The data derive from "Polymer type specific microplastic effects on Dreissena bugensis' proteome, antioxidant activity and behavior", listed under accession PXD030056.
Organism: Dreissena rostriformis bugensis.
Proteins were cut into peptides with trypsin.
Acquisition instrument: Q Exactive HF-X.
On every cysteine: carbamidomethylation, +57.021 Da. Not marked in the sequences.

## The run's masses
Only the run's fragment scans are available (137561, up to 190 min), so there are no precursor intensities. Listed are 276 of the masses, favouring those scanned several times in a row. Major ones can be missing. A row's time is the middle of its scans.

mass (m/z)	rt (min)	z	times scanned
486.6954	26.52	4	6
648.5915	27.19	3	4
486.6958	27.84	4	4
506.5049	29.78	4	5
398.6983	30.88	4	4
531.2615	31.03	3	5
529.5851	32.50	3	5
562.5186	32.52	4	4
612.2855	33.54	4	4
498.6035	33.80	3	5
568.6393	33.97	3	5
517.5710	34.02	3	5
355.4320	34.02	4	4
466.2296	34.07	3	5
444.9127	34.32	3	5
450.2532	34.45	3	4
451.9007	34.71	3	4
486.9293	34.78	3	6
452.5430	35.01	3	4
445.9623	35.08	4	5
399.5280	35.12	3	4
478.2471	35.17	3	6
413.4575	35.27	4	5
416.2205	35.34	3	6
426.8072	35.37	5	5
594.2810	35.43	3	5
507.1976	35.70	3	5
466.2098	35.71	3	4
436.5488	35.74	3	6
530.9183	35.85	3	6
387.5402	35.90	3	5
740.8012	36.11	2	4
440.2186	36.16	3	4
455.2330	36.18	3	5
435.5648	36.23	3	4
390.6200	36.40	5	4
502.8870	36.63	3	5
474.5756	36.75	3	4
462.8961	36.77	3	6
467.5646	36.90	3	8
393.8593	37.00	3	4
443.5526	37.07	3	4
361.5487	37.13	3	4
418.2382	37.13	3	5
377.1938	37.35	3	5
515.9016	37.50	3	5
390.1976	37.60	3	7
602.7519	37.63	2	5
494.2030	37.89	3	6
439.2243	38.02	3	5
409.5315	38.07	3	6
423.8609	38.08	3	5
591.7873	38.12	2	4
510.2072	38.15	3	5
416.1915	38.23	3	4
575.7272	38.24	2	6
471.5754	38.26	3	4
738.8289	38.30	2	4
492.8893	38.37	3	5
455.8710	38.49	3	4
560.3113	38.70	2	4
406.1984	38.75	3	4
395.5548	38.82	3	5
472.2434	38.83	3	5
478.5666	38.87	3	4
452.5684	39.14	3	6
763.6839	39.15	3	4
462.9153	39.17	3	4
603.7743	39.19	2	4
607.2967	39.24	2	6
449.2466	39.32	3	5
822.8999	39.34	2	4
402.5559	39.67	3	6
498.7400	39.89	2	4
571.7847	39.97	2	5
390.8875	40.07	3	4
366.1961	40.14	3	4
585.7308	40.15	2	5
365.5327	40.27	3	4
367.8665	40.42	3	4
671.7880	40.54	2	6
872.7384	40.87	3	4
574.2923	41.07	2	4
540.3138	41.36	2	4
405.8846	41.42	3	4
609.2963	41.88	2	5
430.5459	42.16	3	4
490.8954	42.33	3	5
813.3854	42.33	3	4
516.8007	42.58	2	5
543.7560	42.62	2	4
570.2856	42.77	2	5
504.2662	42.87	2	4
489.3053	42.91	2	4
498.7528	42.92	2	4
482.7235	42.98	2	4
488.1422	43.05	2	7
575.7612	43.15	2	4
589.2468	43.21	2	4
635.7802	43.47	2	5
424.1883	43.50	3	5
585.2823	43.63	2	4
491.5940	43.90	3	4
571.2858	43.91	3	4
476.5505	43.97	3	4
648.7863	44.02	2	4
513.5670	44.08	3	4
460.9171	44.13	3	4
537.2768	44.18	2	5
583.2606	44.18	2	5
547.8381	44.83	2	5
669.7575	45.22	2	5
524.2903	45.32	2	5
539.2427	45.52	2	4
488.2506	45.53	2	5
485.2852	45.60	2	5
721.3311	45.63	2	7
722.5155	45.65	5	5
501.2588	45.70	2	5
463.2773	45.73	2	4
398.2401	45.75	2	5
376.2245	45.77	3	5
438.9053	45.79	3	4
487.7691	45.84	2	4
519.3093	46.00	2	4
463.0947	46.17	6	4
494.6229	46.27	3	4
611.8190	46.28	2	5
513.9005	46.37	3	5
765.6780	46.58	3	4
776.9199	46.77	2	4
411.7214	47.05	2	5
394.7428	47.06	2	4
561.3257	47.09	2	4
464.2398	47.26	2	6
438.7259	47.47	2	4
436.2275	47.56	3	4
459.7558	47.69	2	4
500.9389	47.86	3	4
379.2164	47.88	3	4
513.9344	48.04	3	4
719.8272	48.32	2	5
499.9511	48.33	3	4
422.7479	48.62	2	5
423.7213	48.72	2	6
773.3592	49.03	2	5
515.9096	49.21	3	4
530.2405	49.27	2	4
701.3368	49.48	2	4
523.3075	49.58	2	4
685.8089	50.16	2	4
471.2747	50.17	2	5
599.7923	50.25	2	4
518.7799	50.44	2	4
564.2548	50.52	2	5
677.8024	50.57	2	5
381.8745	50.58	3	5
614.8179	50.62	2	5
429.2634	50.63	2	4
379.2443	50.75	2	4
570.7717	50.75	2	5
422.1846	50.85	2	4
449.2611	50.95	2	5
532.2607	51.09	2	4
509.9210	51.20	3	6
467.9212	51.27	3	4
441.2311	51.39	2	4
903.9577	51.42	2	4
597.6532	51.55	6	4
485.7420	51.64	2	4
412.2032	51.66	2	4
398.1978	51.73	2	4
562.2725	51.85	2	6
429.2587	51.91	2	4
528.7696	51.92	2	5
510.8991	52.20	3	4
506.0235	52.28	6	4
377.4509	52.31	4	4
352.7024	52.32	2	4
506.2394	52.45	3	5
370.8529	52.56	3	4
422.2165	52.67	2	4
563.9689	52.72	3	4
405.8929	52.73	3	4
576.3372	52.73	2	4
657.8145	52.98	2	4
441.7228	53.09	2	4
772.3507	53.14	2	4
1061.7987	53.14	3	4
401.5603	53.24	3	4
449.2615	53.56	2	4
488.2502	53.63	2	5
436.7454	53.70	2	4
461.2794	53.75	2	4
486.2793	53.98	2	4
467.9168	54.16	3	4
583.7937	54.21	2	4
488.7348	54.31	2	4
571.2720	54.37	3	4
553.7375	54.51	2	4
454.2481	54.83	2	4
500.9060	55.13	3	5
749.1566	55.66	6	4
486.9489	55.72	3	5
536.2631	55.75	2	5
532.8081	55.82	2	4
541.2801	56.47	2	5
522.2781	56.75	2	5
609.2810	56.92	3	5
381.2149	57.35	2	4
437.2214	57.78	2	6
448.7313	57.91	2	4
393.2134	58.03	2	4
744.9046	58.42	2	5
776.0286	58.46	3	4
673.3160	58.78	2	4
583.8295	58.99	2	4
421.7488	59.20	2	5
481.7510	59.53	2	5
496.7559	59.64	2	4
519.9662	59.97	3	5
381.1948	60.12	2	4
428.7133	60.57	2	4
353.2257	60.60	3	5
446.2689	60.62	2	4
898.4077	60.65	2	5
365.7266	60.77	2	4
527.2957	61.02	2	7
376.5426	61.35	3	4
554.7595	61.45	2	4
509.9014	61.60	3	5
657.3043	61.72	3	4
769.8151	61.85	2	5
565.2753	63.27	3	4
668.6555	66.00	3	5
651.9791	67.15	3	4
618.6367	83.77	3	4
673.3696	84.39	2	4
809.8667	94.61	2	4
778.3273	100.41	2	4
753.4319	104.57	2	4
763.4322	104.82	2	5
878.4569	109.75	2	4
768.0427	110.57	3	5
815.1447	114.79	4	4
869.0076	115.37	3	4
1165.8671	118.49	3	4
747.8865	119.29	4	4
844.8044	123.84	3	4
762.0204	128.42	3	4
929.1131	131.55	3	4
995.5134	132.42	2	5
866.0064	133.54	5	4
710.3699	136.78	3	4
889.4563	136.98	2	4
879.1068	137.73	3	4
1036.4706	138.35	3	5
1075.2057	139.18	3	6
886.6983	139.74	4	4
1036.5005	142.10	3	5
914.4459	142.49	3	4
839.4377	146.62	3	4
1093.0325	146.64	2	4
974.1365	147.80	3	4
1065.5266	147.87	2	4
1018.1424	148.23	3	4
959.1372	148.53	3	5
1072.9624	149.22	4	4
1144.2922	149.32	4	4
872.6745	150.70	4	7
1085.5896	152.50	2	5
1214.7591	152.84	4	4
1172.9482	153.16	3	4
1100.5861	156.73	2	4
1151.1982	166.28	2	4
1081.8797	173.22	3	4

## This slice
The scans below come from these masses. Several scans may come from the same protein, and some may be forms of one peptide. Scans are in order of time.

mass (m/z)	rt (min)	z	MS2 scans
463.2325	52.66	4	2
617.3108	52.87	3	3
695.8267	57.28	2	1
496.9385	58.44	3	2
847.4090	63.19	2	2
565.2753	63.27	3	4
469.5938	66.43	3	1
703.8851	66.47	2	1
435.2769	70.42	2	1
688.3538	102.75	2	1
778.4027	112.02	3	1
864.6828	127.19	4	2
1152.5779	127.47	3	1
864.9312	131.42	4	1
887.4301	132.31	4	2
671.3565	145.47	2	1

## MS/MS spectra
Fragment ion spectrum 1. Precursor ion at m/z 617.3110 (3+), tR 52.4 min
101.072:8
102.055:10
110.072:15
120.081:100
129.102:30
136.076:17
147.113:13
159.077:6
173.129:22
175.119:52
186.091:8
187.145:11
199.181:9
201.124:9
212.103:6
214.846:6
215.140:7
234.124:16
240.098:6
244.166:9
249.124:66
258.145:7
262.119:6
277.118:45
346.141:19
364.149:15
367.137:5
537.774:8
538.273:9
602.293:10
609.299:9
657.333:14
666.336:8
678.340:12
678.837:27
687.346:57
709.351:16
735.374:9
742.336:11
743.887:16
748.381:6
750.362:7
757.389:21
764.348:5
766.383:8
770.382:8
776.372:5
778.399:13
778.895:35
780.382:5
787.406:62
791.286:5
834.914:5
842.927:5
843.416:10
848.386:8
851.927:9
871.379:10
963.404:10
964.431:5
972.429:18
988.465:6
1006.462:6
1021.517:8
Possible identities: {"FESIGLENTEENRRR": 0.99}
Fragment matches: 102.06 -> imm E | 120.08 -> imm F | 173.13 -> int. SI-28 | 175.12 -> y1 | 201.12 -> int. SI | 244.17 -> y3^2 | 249.12 -> a2 | 258.15 -> int. SIG | 277.12 -> b2 | 346.14 -> b3-18 | 364.15 -> b3 | 537.77 -> y8^2 | 538.27 -> y8^2 isotope | 602.29 -> y9^2 | 678.34 -> y11-18^2 | 678.84 -> y11-17^2 | 687.35 -> y11^2 | 735.37 -> y12-17^2 | 743.89 -> y12^2 | 778.40 -> y13-18^2 | 778.90 -> y13-17^2 | 787.41 -> y13^2 | 842.93 -> y14-18^2 | 843.42 -> y14-17^2 | 851.93 -> y14^2

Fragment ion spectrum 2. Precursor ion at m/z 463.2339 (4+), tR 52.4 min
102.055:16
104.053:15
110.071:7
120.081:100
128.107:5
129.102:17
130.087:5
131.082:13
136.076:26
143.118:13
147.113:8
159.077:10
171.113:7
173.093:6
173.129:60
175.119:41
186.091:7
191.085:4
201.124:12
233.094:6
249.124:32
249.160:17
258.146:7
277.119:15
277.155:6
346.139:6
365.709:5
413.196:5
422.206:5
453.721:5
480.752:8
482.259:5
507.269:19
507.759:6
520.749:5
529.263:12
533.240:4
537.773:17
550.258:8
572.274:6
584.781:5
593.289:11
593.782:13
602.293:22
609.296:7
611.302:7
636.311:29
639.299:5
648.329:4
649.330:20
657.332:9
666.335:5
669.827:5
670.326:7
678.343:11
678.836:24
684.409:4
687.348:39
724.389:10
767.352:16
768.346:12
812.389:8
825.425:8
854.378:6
The same neutral mass as scan 1, in a different charge state and at about the same time. Shared peaks include scan 1's b2, y1, y8^2, y9^2 and y11^2.
Possible identities: {"FESIGLENTEENRRR": 0.99}
Fragment matches: 102.06 -> imm E | 120.08 -> imm F | 143.12 -> int. IG-28 | 171.11 -> int. IG | 175.12 -> y1 | 201.12 -> y4^3 | 249.12 -> a2 | 258.15 -> int. SIG | 277.12 -> b2 | 346.14 -> b3-18 | 365.71 -> y5^2 | 480.75 -> y7^2 | 529.26 -> y8-17^2 | 537.77 -> y8^2 | 593.29 -> y9-18^2 | 593.78 -> y9-17^2 | 602.29 -> y9^2 | 678.34 -> y11-18^2 | 678.84 -> y11-17^2 | 687.35 -> y11^2

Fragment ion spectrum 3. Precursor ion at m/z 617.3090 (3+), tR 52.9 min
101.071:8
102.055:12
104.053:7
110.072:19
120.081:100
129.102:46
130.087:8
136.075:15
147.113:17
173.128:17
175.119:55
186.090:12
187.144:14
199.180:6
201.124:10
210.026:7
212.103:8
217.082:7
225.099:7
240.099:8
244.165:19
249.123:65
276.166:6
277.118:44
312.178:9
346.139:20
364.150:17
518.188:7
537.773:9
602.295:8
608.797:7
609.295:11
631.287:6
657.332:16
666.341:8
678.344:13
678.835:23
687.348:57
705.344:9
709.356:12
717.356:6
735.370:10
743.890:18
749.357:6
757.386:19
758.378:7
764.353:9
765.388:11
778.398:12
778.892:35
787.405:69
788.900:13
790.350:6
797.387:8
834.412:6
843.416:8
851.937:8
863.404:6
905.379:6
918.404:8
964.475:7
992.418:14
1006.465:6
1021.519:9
Same neutral mass as scan 2, in a different charge state and at about the same time. Shared peaks include scan 2's b2, y1, y8^2, y9^2 and y11^2.
Possible identities: {"FESIGLENTEENRRR": 0.99}
Fragment matches: 102.06 -> imm E | 120.08 -> imm F | 173.13 -> int. SI-28 | 175.12 -> y1 | 201.12 -> int. SI | 217.08 -> int. ES | 244.17 -> y3^2 | 249.12 -> a2 | 277.12 -> b2 | 346.14 -> b3-18 | 364.15 -> b3 | 537.77 -> y8^2 | 602.30 -> y9^2 | 678.34 -> y11-18^2 | 678.84 -> y11-17^2 | 687.35 -> y11^2 | 735.37 -> y12-17^2 | 743.89 -> y12^2 | 758.38 -> b7-18 | 778.40 -> y13-18^2 | 778.89 -> y13-17^2 | 787.41 -> y13^2 | 843.42 -> y14-17^2

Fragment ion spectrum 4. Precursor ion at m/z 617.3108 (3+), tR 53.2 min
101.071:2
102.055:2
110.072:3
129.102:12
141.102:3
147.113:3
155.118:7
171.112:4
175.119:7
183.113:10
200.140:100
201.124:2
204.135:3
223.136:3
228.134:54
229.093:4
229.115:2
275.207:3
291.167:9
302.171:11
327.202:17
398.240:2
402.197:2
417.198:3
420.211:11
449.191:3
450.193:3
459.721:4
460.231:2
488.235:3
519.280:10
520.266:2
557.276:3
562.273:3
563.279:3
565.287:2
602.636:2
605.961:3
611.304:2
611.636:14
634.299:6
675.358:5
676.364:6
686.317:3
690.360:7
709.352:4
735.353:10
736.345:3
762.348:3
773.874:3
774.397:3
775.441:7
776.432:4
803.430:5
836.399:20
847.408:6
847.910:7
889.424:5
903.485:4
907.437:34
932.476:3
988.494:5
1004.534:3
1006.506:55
Possible identities: {"RFESIGLENTEENRR": 0.90}
Fragment matches: 102.06 -> imm E | 175.12 -> y1 | 223.14 -> y3^2 | 459.72 -> y7^2 | 557.28 -> y4-17 | 565.29 -> b10-18^2 | 611.30 -> precursor-18^3 | 611.64 -> precursor-17^3 | 686.32 -> y5-17 | 690.36 -> b6 | 709.35 -> y12^2 | 773.87 -> y13^2 | 775.44 -> a7 | 803.43 -> b7 | 847.41 -> y14^2 | 847.91 -> y14^2 isotope | 932.48 -> b8
Probably mixed in: NIVATTDVESGK, 2+, precursor 617.32. Ions: 147.11 -> y1 | 204.14 -> y2 | 228.13 -> b2 | 291.17 -> y3 | 327.20 -> b3 | 398.24 -> b4 | 420.21 -> y4 | 634.30 -> y6 | 735.35 -> y7 | 836.40 -> y8 | 907.44 -> y9 | 1006.51 -> y10

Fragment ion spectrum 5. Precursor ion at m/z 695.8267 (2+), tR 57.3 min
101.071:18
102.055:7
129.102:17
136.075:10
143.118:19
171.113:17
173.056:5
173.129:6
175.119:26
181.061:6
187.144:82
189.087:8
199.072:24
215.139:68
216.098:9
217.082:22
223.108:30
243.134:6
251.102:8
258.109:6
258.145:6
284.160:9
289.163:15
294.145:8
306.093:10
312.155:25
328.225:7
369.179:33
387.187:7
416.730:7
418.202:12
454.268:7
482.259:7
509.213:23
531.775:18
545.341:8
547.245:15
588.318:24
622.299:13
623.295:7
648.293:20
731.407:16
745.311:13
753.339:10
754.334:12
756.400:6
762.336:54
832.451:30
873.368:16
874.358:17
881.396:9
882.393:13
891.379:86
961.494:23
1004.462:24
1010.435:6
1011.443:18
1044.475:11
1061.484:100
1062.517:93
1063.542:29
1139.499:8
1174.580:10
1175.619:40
Possible identities: {"ESIGLENTEENR": 0.99}
Fragment matches: 102.06 -> a1 | 143.12 -> int. IG-28 | 171.11 -> int. IG | 175.12 -> y1 | 189.09 -> a2 | 199.07 -> b2-18 | 215.14 -> int. LE-28 | 216.10 -> int. NT | 217.08 -> b2 | 243.13 -> int. LE | 258.15 -> int. SIG | 289.16 -> y2 | 312.16 -> b3-18 | 369.18 -> b4-18 | 387.19 -> b4 | 418.20 -> y3 | 482.26 -> b5-18 | 547.25 -> y4 | 622.30 -> y11-18^2 | 648.29 -> y5 | 745.31 -> y6-17 | 762.34 -> y6 | 873.37 -> y7-18 | 874.36 -> y7-17 | 891.38 -> y7 | 1004.46 -> y8 | 1061.48 -> y9

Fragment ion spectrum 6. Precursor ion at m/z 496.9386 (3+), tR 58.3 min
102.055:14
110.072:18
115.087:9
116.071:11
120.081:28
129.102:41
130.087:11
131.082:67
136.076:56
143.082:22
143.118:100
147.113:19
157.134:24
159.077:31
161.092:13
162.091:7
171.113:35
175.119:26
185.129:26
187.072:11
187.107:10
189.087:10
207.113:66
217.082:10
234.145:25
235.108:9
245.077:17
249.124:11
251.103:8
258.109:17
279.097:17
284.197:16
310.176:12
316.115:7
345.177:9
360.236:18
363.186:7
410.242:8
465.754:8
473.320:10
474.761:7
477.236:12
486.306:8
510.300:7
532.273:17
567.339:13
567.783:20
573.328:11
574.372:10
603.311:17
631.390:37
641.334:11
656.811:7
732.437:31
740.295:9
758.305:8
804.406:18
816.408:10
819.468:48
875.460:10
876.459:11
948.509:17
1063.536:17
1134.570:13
Possible identities: {"GILAADESTGTIGKR": 0.99}
Fragment matches: 102.06 -> imm E | 143.12 -> a2 | 171.11 -> b2 | 175.12 -> y1 | 258.11 -> int. AAD | 284.20 -> b3 | 316.12 -> int. ADE | 360.24 -> y3 | 410.24 -> y8^2 | 465.75 -> y9-18^2 | 473.32 -> y4 | 474.76 -> y9^2 | 532.27 -> y10^2 | 574.37 -> y5 | 603.31 -> y12^2 | 631.39 -> y6 | 732.44 -> y7 | 819.47 -> y8 | 948.51 -> y9 | 1063.54 -> y10 | 1134.57 -> y11

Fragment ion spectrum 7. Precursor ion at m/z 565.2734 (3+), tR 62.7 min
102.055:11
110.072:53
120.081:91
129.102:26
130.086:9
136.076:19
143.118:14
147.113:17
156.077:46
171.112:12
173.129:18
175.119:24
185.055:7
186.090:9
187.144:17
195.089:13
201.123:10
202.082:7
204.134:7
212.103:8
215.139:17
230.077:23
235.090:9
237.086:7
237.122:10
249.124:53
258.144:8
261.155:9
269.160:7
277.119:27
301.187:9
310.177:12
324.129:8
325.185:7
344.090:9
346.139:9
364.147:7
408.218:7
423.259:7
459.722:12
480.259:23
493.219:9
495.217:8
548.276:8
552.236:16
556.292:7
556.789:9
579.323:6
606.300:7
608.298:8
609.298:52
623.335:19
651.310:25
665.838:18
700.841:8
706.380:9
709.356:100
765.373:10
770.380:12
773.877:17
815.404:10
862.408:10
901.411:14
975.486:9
Against scan 3, this peptide measures about 156.11 Da lighter. Recurring here: that scan's b2, b3 and y1. Shifted by that mass, divided by the ion's charge: that scan's y8^2 to 459.72 (y7^2 here), y11^2 to 609.30 (y10^2 here), y12^2 to 665.84 (y11^2 here), y13^2 to 709.36 (y12^2 here).
Possible identities: {"FESIGLENTEENRR": 0.90}
Fragment matches: 102.06 -> imm E | 120.08 -> imm F | 143.12 -> int. IG-28 | 171.11 -> int. IG | 173.13 -> int. SI-28 | 175.12 -> y1 | 201.12 -> int. SI | 249.12 -> a2 | 258.14 -> int. SIG | 277.12 -> b2 | 346.14 -> b3-18 | 364.15 -> b3 | 459.72 -> y7^2 | 556.29 -> y4-18 | 609.30 -> y10^2 | 665.84 -> y11^2 | 700.84 -> y12-17^2 | 709.36 -> y12^2 | 773.88 -> y13^2 | 901.41 -> y7-17

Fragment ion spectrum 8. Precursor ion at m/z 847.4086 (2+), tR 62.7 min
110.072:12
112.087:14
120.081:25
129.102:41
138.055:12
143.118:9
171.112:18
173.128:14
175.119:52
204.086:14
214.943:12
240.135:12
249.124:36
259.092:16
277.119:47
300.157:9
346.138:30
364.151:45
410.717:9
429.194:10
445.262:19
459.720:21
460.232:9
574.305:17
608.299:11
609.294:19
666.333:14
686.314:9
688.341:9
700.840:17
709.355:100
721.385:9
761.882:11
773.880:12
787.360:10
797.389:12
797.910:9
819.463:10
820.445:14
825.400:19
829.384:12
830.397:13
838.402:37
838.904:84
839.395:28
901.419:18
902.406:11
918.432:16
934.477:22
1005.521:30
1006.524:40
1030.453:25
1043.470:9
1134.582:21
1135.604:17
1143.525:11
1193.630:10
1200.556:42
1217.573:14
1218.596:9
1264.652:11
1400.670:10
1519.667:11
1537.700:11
Same neutral mass as scan 7, at another charge and at about the same time. Shared peaks include that scan's b2, b3, y1, y7^2, y10^2, y12^2 and y13^2.
Possible identities: {"FESIGLENTEENRR": 0.99}
Fragment matches: 112.09 -> imm R-17 | 120.08 -> imm F | 143.12 -> int. IG-28 | 171.11 -> int. IG | 175.12 -> y1 | 249.12 -> a2 | 259.09 -> int. EE | 277.12 -> b2 | 300.16 -> int. GLE | 346.14 -> b3-18 | 364.15 -> b3 | 445.26 -> y3 | 459.72 -> y7^2 | 574.31 -> y4 | 609.29 -> y10^2 | 686.31 -> y5-17 | 700.84 -> y12-17^2 | 709.36 -> y12^2 | 773.88 -> y13^2 | 787.36 -> y6-17 | 838.40 -> precursor-18^2 | 838.90 -> precursor-17^2 | 901.42 -> y7-17 | 918.43 -> y7 | 1030.45 -> y8-17 | 1143.53 -> y9-17 | 1200.56 -> y10-17 | 1217.57 -> y10 | 1400.67 -> y12-17

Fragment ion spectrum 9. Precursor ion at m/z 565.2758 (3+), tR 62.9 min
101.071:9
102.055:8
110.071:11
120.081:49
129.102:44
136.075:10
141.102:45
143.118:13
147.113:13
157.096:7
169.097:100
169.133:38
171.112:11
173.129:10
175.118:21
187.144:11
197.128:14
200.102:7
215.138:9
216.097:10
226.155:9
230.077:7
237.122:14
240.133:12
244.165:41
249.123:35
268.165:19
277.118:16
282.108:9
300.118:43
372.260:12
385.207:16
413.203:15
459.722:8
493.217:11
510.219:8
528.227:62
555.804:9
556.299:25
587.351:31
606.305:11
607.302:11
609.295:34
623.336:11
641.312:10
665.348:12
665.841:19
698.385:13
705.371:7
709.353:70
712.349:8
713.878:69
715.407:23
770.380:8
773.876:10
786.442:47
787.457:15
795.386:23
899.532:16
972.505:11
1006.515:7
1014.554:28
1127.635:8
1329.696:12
Same neutral mass as scan 8, at another charge and at about the same time. Recurring here: that scan's b2, y1, y7^2, y10^2, y12^2 and y13^2.
Possible identities: {"FESIGLENTEENRR": 0.90}
Fragment matches: 102.06 -> imm E | 120.08 -> imm F | 175.12 -> y1 | 249.12 -> a2 | 277.12 -> b2 | 459.72 -> y7^2 | 556.30 -> y4-18 | 609.30 -> y10^2 | 665.84 -> y11^2 | 709.35 -> y12^2 | 773.88 -> y13^2

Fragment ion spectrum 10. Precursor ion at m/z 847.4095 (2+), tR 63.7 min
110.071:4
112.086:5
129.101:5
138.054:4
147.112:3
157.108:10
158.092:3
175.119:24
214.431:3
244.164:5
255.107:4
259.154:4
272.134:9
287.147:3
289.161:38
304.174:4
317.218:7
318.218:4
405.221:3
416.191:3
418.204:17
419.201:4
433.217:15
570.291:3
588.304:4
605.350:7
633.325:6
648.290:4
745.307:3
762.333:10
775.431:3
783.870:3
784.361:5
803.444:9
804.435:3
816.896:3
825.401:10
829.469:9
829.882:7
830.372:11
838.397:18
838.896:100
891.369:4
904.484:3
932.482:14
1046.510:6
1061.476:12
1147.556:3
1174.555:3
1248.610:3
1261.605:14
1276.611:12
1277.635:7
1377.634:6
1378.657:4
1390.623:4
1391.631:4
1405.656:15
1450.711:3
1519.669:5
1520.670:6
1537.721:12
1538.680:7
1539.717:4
Compared with scan 4, the neutral mass is about 156.11 Da lighter. Shared peaks include that scan's b7, b8 and y1.
Possible identities: {"RFESIGLENTEENR": 0.99}
Fragment matches: 112.09 -> imm R-17 | 157.11 -> y1-18 | 158.09 -> y1-17 | 175.12 -> y1 | 272.13 -> y2-17 | 287.15 -> b2-17 | 289.16 -> y2 | 304.17 -> b2 | 405.22 -> a3 | 416.19 -> b3-17 | 418.20 -> y3 | 433.22 -> b3 | 633.33 -> b5 | 648.29 -> y5 | 745.31 -> y6-17 | 762.33 -> y6 | 803.44 -> b7 | 838.40 -> precursor-18^2 | 838.90 -> precursor-17^2 | 891.37 -> y7 | 904.48 -> a8 | 932.48 -> b8 | 1046.51 -> b9 | 1061.48 -> y9 | 1147.56 -> b10 | 1174.56 -> y10 | 1248.61 -> a11 | 1261.61 -> y11 | 1276.61 -> b11 | 1390.62 -> y12 | 1391.63 -> y12 isotope | 1405.66 -> b12 | 1519.67 -> b13 | 1520.67 -> y13-17 | 1537.72 -> y13

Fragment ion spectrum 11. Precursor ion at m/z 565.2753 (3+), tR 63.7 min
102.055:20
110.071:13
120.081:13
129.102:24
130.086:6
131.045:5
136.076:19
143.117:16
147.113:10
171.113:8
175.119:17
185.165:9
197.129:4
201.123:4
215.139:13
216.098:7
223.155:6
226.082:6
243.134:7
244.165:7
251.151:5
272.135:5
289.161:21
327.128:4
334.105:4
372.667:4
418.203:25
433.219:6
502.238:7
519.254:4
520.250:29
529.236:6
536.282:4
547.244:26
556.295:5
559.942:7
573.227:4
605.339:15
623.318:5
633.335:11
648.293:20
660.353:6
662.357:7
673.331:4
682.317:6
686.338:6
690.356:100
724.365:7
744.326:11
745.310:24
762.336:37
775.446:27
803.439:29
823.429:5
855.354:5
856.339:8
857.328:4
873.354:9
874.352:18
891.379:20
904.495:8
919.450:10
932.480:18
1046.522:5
Same neutral mass as scan 10, at another charge and at about the same time. Shared peaks include scan 10's b8, b9, y1, y2, y3, y5, y6 and y7.
Possible identities: {"RFESIGLENTEENR": 0.99}
Fragment matches: 102.06 -> imm E | 120.08 -> imm F | 143.12 -> int. IG-28 | 171.11 -> int. IG | 175.12 -> y1 | 201.12 -> int. SI | 215.14 -> int. LE-28 | 216.10 -> int. NT | 243.13 -> int. LE | 272.14 -> y2-17 | 289.16 -> y2 | 372.67 -> y6-18^2 | 418.20 -> y3 | 433.22 -> b3 | 502.24 -> b4-18 | 520.25 -> b4 | 529.24 -> y4-18 | 547.24 -> y4 | 605.34 -> a5 | 633.34 -> b5 | 648.29 -> y5 | 662.36 -> a6 | 673.33 -> b6-17 | 690.36 -> b6 | 744.33 -> y6-18 | 745.31 -> y6-17 | 762.34 -> y6 | 775.45 -> a7 | 803.44 -> b7 | 874.35 -> y7-17 | 891.38 -> y7 | 932.48 -> b8 | 1046.52 -> b9

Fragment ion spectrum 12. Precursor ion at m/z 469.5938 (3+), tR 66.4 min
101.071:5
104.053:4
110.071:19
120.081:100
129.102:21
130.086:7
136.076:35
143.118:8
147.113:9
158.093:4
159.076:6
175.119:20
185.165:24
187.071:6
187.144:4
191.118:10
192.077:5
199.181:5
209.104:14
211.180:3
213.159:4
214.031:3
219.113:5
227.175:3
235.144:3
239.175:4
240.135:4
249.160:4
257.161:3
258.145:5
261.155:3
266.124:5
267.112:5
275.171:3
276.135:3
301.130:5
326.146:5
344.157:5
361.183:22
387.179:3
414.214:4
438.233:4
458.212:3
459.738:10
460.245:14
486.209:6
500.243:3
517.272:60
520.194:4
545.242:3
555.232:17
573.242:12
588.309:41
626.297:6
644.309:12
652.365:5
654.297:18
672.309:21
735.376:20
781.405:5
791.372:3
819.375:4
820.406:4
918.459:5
Possible identities: {"VILYHETLYQK": 0.95}
Fragment matches: 101.07 -> imm Q | 110.07 -> imm H | 129.10 -> y1-18 | 130.09 -> y1-17 | 136.08 -> imm Y | 147.11 -> y1 | 185.17 -> a2 | 213.16 -> b2 | 257.16 -> y2-18 | 258.15 -> y2-17 | 275.17 -> y2 | 361.18 -> y8^3 | 438.23 -> y3 | 459.74 -> y7^2 | 652.37 -> y5 | 781.41 -> y6 | 918.46 -> y7

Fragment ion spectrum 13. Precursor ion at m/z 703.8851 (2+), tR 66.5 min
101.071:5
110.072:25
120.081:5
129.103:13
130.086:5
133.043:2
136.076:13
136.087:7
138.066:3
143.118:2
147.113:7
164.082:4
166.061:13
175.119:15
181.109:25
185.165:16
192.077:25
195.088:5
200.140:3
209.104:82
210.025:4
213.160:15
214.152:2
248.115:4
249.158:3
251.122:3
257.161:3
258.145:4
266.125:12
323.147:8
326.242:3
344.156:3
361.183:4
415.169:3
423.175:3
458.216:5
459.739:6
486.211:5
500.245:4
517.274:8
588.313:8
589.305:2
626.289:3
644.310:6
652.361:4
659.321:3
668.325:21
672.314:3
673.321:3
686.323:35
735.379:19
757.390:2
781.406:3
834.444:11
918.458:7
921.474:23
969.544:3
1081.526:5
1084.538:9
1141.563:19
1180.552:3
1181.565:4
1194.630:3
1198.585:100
The same neutral mass as scan 12, in a different charge state and at about the same time. Shared peaks include that scan's b2, y1, y5, y6, y7 and y7^2.
Possible identities: {"VILYHETLYQK": 0.95}
Fragment matches: 101.07 -> imm Q | 110.07 -> imm H | 129.10 -> y1-18 | 130.09 -> y1-17 | 136.08 -> imm Y | 147.11 -> y1 | 185.17 -> a2 | 213.16 -> b2 | 257.16 -> y2-18 | 258.15 -> y2-17 | 326.24 -> b3 | 459.74 -> y7^2 | 589.31 -> y9-17^2 | 652.36 -> y5 | 781.41 -> y6 | 918.46 -> y7 | 969.54 -> b8 | 1081.53 -> y8 | 1194.63 -> y9

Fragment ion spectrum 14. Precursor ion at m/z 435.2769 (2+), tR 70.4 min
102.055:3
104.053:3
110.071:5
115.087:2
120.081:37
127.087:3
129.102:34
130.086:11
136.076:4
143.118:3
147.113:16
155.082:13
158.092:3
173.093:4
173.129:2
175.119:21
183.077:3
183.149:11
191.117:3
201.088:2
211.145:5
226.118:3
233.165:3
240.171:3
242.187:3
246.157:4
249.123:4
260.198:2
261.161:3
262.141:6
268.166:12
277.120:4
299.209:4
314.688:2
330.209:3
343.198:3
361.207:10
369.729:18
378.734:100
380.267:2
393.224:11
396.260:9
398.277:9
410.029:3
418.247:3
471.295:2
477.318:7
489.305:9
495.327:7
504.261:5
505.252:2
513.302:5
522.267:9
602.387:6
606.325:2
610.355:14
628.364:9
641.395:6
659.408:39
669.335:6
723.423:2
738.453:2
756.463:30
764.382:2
Possible identities: {"IPGIKVDK": 0.99}
Fragment matches: 127.09 -> int. PG-28 | 129.10 -> y1-18 | 130.09 -> y1-17 | 147.11 -> y1 | 155.08 -> int. PG | 183.15 -> a2 | 211.15 -> b2 | 240.17 -> a3 | 242.19 -> int. IK | 262.14 -> y2 | 268.17 -> b3 | 299.21 -> int. GIK | 330.21 -> y6^2 | 343.20 -> y3-18 | 361.21 -> y3 | 369.73 -> y7-18^2 | 378.73 -> y7^2 | 396.26 -> int. PGIK | 398.28 -> int. GIKV | 471.30 -> y4-18 | 489.31 -> y4 | 495.33 -> int. PGIKV | 602.39 -> y5 | 610.36 -> int. PGIKVD | 641.40 -> y6-18 | 659.41 -> y6 | 738.45 -> y7-18 | 756.46 -> y7

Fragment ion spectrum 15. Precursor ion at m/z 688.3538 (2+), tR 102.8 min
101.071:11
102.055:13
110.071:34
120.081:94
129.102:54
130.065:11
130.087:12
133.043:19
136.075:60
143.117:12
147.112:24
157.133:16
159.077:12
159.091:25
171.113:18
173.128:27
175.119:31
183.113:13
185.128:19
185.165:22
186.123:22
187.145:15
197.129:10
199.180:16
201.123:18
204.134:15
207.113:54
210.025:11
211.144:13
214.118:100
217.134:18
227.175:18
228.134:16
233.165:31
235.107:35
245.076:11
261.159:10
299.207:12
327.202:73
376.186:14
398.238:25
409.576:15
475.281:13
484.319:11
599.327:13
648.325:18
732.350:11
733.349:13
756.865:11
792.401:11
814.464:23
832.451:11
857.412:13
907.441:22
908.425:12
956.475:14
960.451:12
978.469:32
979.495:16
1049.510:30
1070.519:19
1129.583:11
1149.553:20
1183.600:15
Possible identities: {"(carb)-GILAADESTGTIGK": 0.90}
Fragment matches: 102.06 -> imm E | 129.10 -> y1-18 | 130.09 -> y1-17 | 147.11 -> y1 | 186.12 -> a2 | 204.13 -> y2 | 214.12 -> b2 | 299.21 -> a3 | 327.20 -> b3 | 398.24 -> b4 | 475.28 -> y5 | 792.40 -> y8 | 907.44 -> y9 | 960.45 -> y10-18 | 978.47 -> y10 | 1049.51 -> y11

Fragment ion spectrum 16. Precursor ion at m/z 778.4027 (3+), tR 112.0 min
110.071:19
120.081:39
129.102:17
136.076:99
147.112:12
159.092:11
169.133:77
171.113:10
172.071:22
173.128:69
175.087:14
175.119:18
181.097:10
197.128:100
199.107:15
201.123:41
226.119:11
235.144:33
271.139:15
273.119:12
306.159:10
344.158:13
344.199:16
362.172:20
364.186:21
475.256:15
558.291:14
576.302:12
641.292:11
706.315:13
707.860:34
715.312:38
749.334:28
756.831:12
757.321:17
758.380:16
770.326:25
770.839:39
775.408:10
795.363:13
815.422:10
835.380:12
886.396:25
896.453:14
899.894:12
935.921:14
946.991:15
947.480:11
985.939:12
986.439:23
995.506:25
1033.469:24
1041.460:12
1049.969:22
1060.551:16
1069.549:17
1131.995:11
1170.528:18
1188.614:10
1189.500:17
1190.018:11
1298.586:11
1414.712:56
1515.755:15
Possible identities: unknown

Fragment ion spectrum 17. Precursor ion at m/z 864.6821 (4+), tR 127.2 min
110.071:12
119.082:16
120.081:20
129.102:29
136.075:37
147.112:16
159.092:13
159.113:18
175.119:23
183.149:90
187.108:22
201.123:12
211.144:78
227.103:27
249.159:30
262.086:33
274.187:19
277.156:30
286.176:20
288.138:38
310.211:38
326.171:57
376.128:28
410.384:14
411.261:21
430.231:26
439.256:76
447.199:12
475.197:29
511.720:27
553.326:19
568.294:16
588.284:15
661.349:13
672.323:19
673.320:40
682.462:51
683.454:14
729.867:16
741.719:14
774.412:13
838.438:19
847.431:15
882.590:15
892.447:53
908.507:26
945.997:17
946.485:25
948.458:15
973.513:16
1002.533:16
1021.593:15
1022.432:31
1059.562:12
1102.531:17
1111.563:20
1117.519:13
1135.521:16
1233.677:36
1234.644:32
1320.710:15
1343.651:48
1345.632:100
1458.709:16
Possible identities: {"YASICQQNGLVPIVEPEVLPDGTHDLYTAQK": 0.90}
Fragment matches: 110.07 -> imm H | 129.10 -> y1-18 | 136.08 -> imm Y | 147.11 -> y1 | 310.21 -> int. LVP | 326.17 -> int. VEP | 430.23 -> y4-17 | 439.26 -> int. PIVE | 673.32 -> y12^2 | 729.87 -> y13^2 | 774.41 -> y21^3 | 838.44 -> y7 | 892.45 -> y16^2 | 948.46 -> y17-17^2 | 1022.43 -> b9 | 1111.56 -> y20^2 | 1117.52 -> b10-18 | 1135.52 -> b10 | 1345.63 -> y12 | 1458.71 -> y13

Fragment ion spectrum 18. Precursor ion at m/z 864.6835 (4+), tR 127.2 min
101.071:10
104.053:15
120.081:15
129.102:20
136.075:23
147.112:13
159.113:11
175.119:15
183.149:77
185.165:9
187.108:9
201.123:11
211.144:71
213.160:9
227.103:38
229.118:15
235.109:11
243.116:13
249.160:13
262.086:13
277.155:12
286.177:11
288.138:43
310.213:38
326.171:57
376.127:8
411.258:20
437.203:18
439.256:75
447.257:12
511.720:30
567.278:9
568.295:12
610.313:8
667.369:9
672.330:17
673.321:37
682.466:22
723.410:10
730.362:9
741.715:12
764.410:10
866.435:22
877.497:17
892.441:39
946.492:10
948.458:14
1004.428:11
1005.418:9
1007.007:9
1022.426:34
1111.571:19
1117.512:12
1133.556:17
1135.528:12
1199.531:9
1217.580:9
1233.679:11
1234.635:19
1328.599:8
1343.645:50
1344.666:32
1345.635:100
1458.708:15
Same precursor as scan 17 and at about the same time. The peaks in common include that scan's b9, b10, y1, y12, y12^2, y13, y16^2 and y20^2.
Possible identities: {"YASICQQNGLVPIVEPEVLPDGTHDLYTAQK": 0.90}
Fragment matches: 101.07 -> imm Q | 129.10 -> y1-18 | 136.08 -> imm Y | 147.11 -> y1 | 235.11 -> b2 | 310.21 -> int. LVP | 326.17 -> int. VEP | 439.26 -> int. PIVE | 447.26 -> y4 | 567.28 -> y10^2 | 610.31 -> y5 | 673.32 -> y12^2 | 723.41 -> y6 | 892.44 -> y16^2 | 948.46 -> y17-17^2 | 1004.43 -> b9-18 | 1005.42 -> b9-17 | 1022.43 -> b9 | 1111.57 -> y20^2 | 1117.51 -> b10-18 | 1133.56 -> y10 | 1135.53 -> b10 | 1217.58 -> b11-17 | 1328.60 -> y12-17 | 1345.64 -> y12 | 1458.71 -> y13

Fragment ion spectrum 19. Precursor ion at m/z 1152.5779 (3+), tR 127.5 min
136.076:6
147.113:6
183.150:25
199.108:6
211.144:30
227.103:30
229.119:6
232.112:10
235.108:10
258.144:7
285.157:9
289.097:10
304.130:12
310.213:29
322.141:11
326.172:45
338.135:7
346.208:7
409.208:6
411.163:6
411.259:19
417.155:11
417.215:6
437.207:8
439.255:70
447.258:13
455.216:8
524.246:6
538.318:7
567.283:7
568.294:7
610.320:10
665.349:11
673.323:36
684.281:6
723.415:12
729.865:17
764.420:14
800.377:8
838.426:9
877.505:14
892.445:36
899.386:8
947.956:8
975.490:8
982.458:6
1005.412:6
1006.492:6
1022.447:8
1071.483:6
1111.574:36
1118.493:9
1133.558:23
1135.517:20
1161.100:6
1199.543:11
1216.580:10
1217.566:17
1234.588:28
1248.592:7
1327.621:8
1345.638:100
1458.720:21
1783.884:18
The same neutral mass as scan 18, at another charge and at about the same time. The peaks in common include that scan's y5, y10, y10^2, y12, y12^2, y13, y16^2 and y20^2.
Possible identities: {"YASICQQNGLVPIVEPEVLPDGTHDLYTAQK": 0.99}
Fragment matches: 136.08 -> imm Y | 147.11 -> y1 | 183.15 -> int. PI-28 | 199.11 -> int. EP-28 | 211.14 -> int. PI | 227.10 -> int. EP | 229.12 -> int. VE | 235.11 -> b2 | 258.14 -> y2-17 | 285.16 -> int. NGL | 289.10 -> int. CQ | 304.13 -> b3-18 | 310.21 -> int. LVP | 322.14 -> b3 | 326.17 -> int. VEP | 346.21 -> y3 | 411.16 -> int. DGTH | 417.16 -> int. CQQ | 417.22 -> b4-18 | 439.26 -> int. PIVE | 447.26 -> y4 | 455.22 -> int. VEPE | 567.28 -> y10^2 | 610.32 -> y5 | 665.35 -> int. PIVEPE | 673.32 -> y12^2 | 729.87 -> y13^2 | 838.43 -> y7 | 892.45 -> y16^2 | 947.96 -> y17-18^2 | 975.49 -> y8 | 1005.41 -> b9-17 | 1006.49 -> y18^2 | 1022.45 -> b9 | 1111.57 -> y20^2 | 1118.49 -> b10-17 | 1133.56 -> y10 | 1135.52 -> b10 | 1161.10 -> y21^2 | 1216.58 -> b11-18 | 1217.57 -> b11-17 | 1234.59 -> b11 | 1248.59 -> y11 | 1327.62 -> y12-18 | 1345.64 -> y12 | 1458.72 -> y13 | 1783.88 -> y16

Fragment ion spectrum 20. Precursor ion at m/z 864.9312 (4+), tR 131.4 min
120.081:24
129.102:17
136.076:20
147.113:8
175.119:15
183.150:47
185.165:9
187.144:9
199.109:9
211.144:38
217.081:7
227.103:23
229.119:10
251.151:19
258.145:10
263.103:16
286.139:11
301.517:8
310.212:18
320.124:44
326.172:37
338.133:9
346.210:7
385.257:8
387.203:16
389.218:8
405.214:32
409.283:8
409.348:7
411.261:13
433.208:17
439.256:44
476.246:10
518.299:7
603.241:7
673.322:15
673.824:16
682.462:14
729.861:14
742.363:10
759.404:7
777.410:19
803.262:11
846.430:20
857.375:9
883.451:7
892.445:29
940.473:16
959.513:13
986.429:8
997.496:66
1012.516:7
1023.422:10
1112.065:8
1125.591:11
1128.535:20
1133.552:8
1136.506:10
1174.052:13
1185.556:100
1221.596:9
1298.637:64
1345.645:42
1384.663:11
Against scan 19, the neutral mass is about 0.98 Da heavier. Recurring here: scan 19's y1, y3, y10, y12, y12^2, y13^2 and y16^2. Moved by the same mass: scan 19's b9 to 1023.42, b10 to 1136.51.
Possible identities: {"YASICQQN(deam)GLVPIVEPEVLPDGTHDLYTAQK": 0.70, "YASICQ(deam)QNGLVPIVEPEVLPDGTHDLYTAQK": 0.05, "YASICQQ(deam)NGLVPIVEPEVLPDGTHDLYTAQK": 0.05}
Same sequence; the site is what is uncertain.
Fragment matches for the first candidate: 129.10 -> y1-18 | 136.08 -> imm Y | 147.11 -> y1 | 258.15 -> y2-17 | 286.14 -> int. N(deam)GL | 310.21 -> int. LVP | 326.17 -> int. VEP | 346.21 -> y3 | 409.28 -> int. VPIV | 439.26 -> int. PIVE | 673.32 -> y12^2 | 673.82 -> y12^2 isotope | 729.86 -> y13^2 | 883.45 -> y16-18^2 | 892.45 -> y16^2 | 997.50 -> y18-18^2 | 1023.42 -> b9 | 1133.55 -> y10 | 1136.51 -> b10 | 1345.65 -> y12

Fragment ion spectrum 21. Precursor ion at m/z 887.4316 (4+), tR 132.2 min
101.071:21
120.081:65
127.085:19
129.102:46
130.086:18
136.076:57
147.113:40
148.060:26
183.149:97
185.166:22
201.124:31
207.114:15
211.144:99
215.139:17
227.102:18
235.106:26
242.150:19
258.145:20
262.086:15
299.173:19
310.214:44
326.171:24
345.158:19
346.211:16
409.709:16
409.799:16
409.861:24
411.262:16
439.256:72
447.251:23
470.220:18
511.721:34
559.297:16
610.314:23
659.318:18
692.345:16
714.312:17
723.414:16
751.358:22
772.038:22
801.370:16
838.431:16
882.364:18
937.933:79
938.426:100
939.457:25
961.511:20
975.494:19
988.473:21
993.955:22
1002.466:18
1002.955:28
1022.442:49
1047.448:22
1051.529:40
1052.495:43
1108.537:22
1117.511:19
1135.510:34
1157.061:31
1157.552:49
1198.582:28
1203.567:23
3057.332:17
Possible identities: no peptide assigned

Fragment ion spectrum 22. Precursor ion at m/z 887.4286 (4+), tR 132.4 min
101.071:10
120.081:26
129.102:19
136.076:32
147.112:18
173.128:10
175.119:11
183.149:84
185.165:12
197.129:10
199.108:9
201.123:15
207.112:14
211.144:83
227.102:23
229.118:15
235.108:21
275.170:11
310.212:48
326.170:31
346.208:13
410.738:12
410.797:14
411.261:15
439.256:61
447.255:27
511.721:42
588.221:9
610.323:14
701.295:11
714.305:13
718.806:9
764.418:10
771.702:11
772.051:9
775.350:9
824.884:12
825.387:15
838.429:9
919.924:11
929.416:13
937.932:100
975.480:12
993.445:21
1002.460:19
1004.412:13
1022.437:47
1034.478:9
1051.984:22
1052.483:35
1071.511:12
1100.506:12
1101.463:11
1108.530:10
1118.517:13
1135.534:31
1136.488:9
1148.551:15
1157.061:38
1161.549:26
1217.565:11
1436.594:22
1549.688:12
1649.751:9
Possible identities: not identified

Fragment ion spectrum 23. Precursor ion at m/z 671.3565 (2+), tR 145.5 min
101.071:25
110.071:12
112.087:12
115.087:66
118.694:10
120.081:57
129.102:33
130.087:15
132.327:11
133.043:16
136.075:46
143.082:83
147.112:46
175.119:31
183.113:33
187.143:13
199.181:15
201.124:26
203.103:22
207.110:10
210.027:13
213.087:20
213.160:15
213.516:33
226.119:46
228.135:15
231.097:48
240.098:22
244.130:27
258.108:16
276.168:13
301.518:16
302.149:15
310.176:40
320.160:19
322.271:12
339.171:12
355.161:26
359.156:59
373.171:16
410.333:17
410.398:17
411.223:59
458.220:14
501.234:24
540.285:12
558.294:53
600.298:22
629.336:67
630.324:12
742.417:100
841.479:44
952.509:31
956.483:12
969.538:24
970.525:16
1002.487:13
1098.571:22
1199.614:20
Possible identities: {"(carb)-VTEQVLAFTYK": 0.90}
Fragment matches: 101.07 -> imm Q | 115.09 -> a1 | 120.08 -> imm F | 129.10 -> y1-18 | 130.09 -> y1-17 | 136.08 -> imm Y | 143.08 -> b1 | 147.11 -> y1 | 203.10 -> int. TE-28 | 213.09 -> int. TE-18 | 213.16 -> int. VL | 226.12 -> b2-18 | 228.14 -> int. QV | 231.10 -> int. TE | 240.10 -> int. EQ-18 | 244.13 -> b2 | 258.11 -> int. EQ | 302.15 -> int. AFT-18 | 310.18 -> y2 | 320.16 -> int. AFT | 355.16 -> b3-18 | 359.16 -> int. TEQ | 373.17 -> b3 | 411.22 -> y3 | 501.23 -> b4 | 540.29 -> y4-18 | 558.29 -> y4 | 600.30 -> b5 | 629.34 -> y5 | 742.42 -> y6 | 841.48 -> y7 | 952.51 -> y8-17 | 969.54 -> y8 | 1098.57 -> y9 | 1199.61 -> y10

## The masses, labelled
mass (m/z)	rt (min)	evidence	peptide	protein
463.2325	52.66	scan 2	FESIGLENTEENRRR	Fructose-bisphosphate aldolase (A0A9D4N9G8)
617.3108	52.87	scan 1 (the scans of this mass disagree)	FESIGLENTEENRRR	Fructose-bisphosphate aldolase (A0A9D4N9G8)
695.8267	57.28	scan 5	ESIGLENTEENR	Fructose-bisphosphate aldolase (A0A9D4N9G8)
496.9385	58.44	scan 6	GILAADESTGTIGKR	Fructose-bisphosphate aldolase (A0A9D4N9G8)
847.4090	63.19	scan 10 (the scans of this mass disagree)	RFESIGLENTEENR	Fructose-bisphosphate aldolase (A0A9D4N9G8)
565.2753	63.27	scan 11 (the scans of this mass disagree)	RFESIGLENTEENR	Fructose-bisphosphate aldolase (A0A9D4N9G8)
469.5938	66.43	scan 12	VILYHETLYQK	Fructose-bisphosphate aldolase (A0A9D4N9G8)
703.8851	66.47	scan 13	VILYHETLYQK	Fructose-bisphosphate aldolase (A0A9D4N9G8)
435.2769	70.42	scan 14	IPGIKVDK	Fructose-bisphosphate aldolase (A0A9D4N9G8)
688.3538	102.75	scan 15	(carb)-GILAADESTGTIGK	Fructose-bisphosphate aldolase (A0A9D4N9G8)
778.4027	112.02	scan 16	unknown	-
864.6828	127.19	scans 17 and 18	YASICQQNGLVPIVEPEVLPDGTHDLYTAQK	a variant or close relative of Fructose-bisphosphate aldolase (A0A9D4N9G8)
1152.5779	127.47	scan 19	YASICQQNGLVPIVEPEVLPDGTHDLYTAQK	a variant or close relative of Fructose-bisphosphate aldolase (A0A9D4N9G8)
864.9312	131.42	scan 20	YASICQQN(deam)GLVPIVEPEVLPDGTHDLYTAQK (uncertain)	a variant or close relative of Fructose-bisphosphate aldolase (A0A9D4N9G8), if the peptide is right
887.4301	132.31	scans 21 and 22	unknown	-
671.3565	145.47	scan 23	(carb)-VTEQVLAFTYK	Fructose-bisphosphate aldolase (A0A9D4N9G8)

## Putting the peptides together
- Scans 1, 2, 3, 4, 5, 6, 7, 8, 9, 10, 11, 12, 13, 14, 15, 17, 18, 19 and 23: 11 peptides of Fructose-bisphosphate aldolase (DPMN_014595, A0A9D4N9G8, Dreissena polymorpha) or of its close relatives. Scan 20 may belong here too.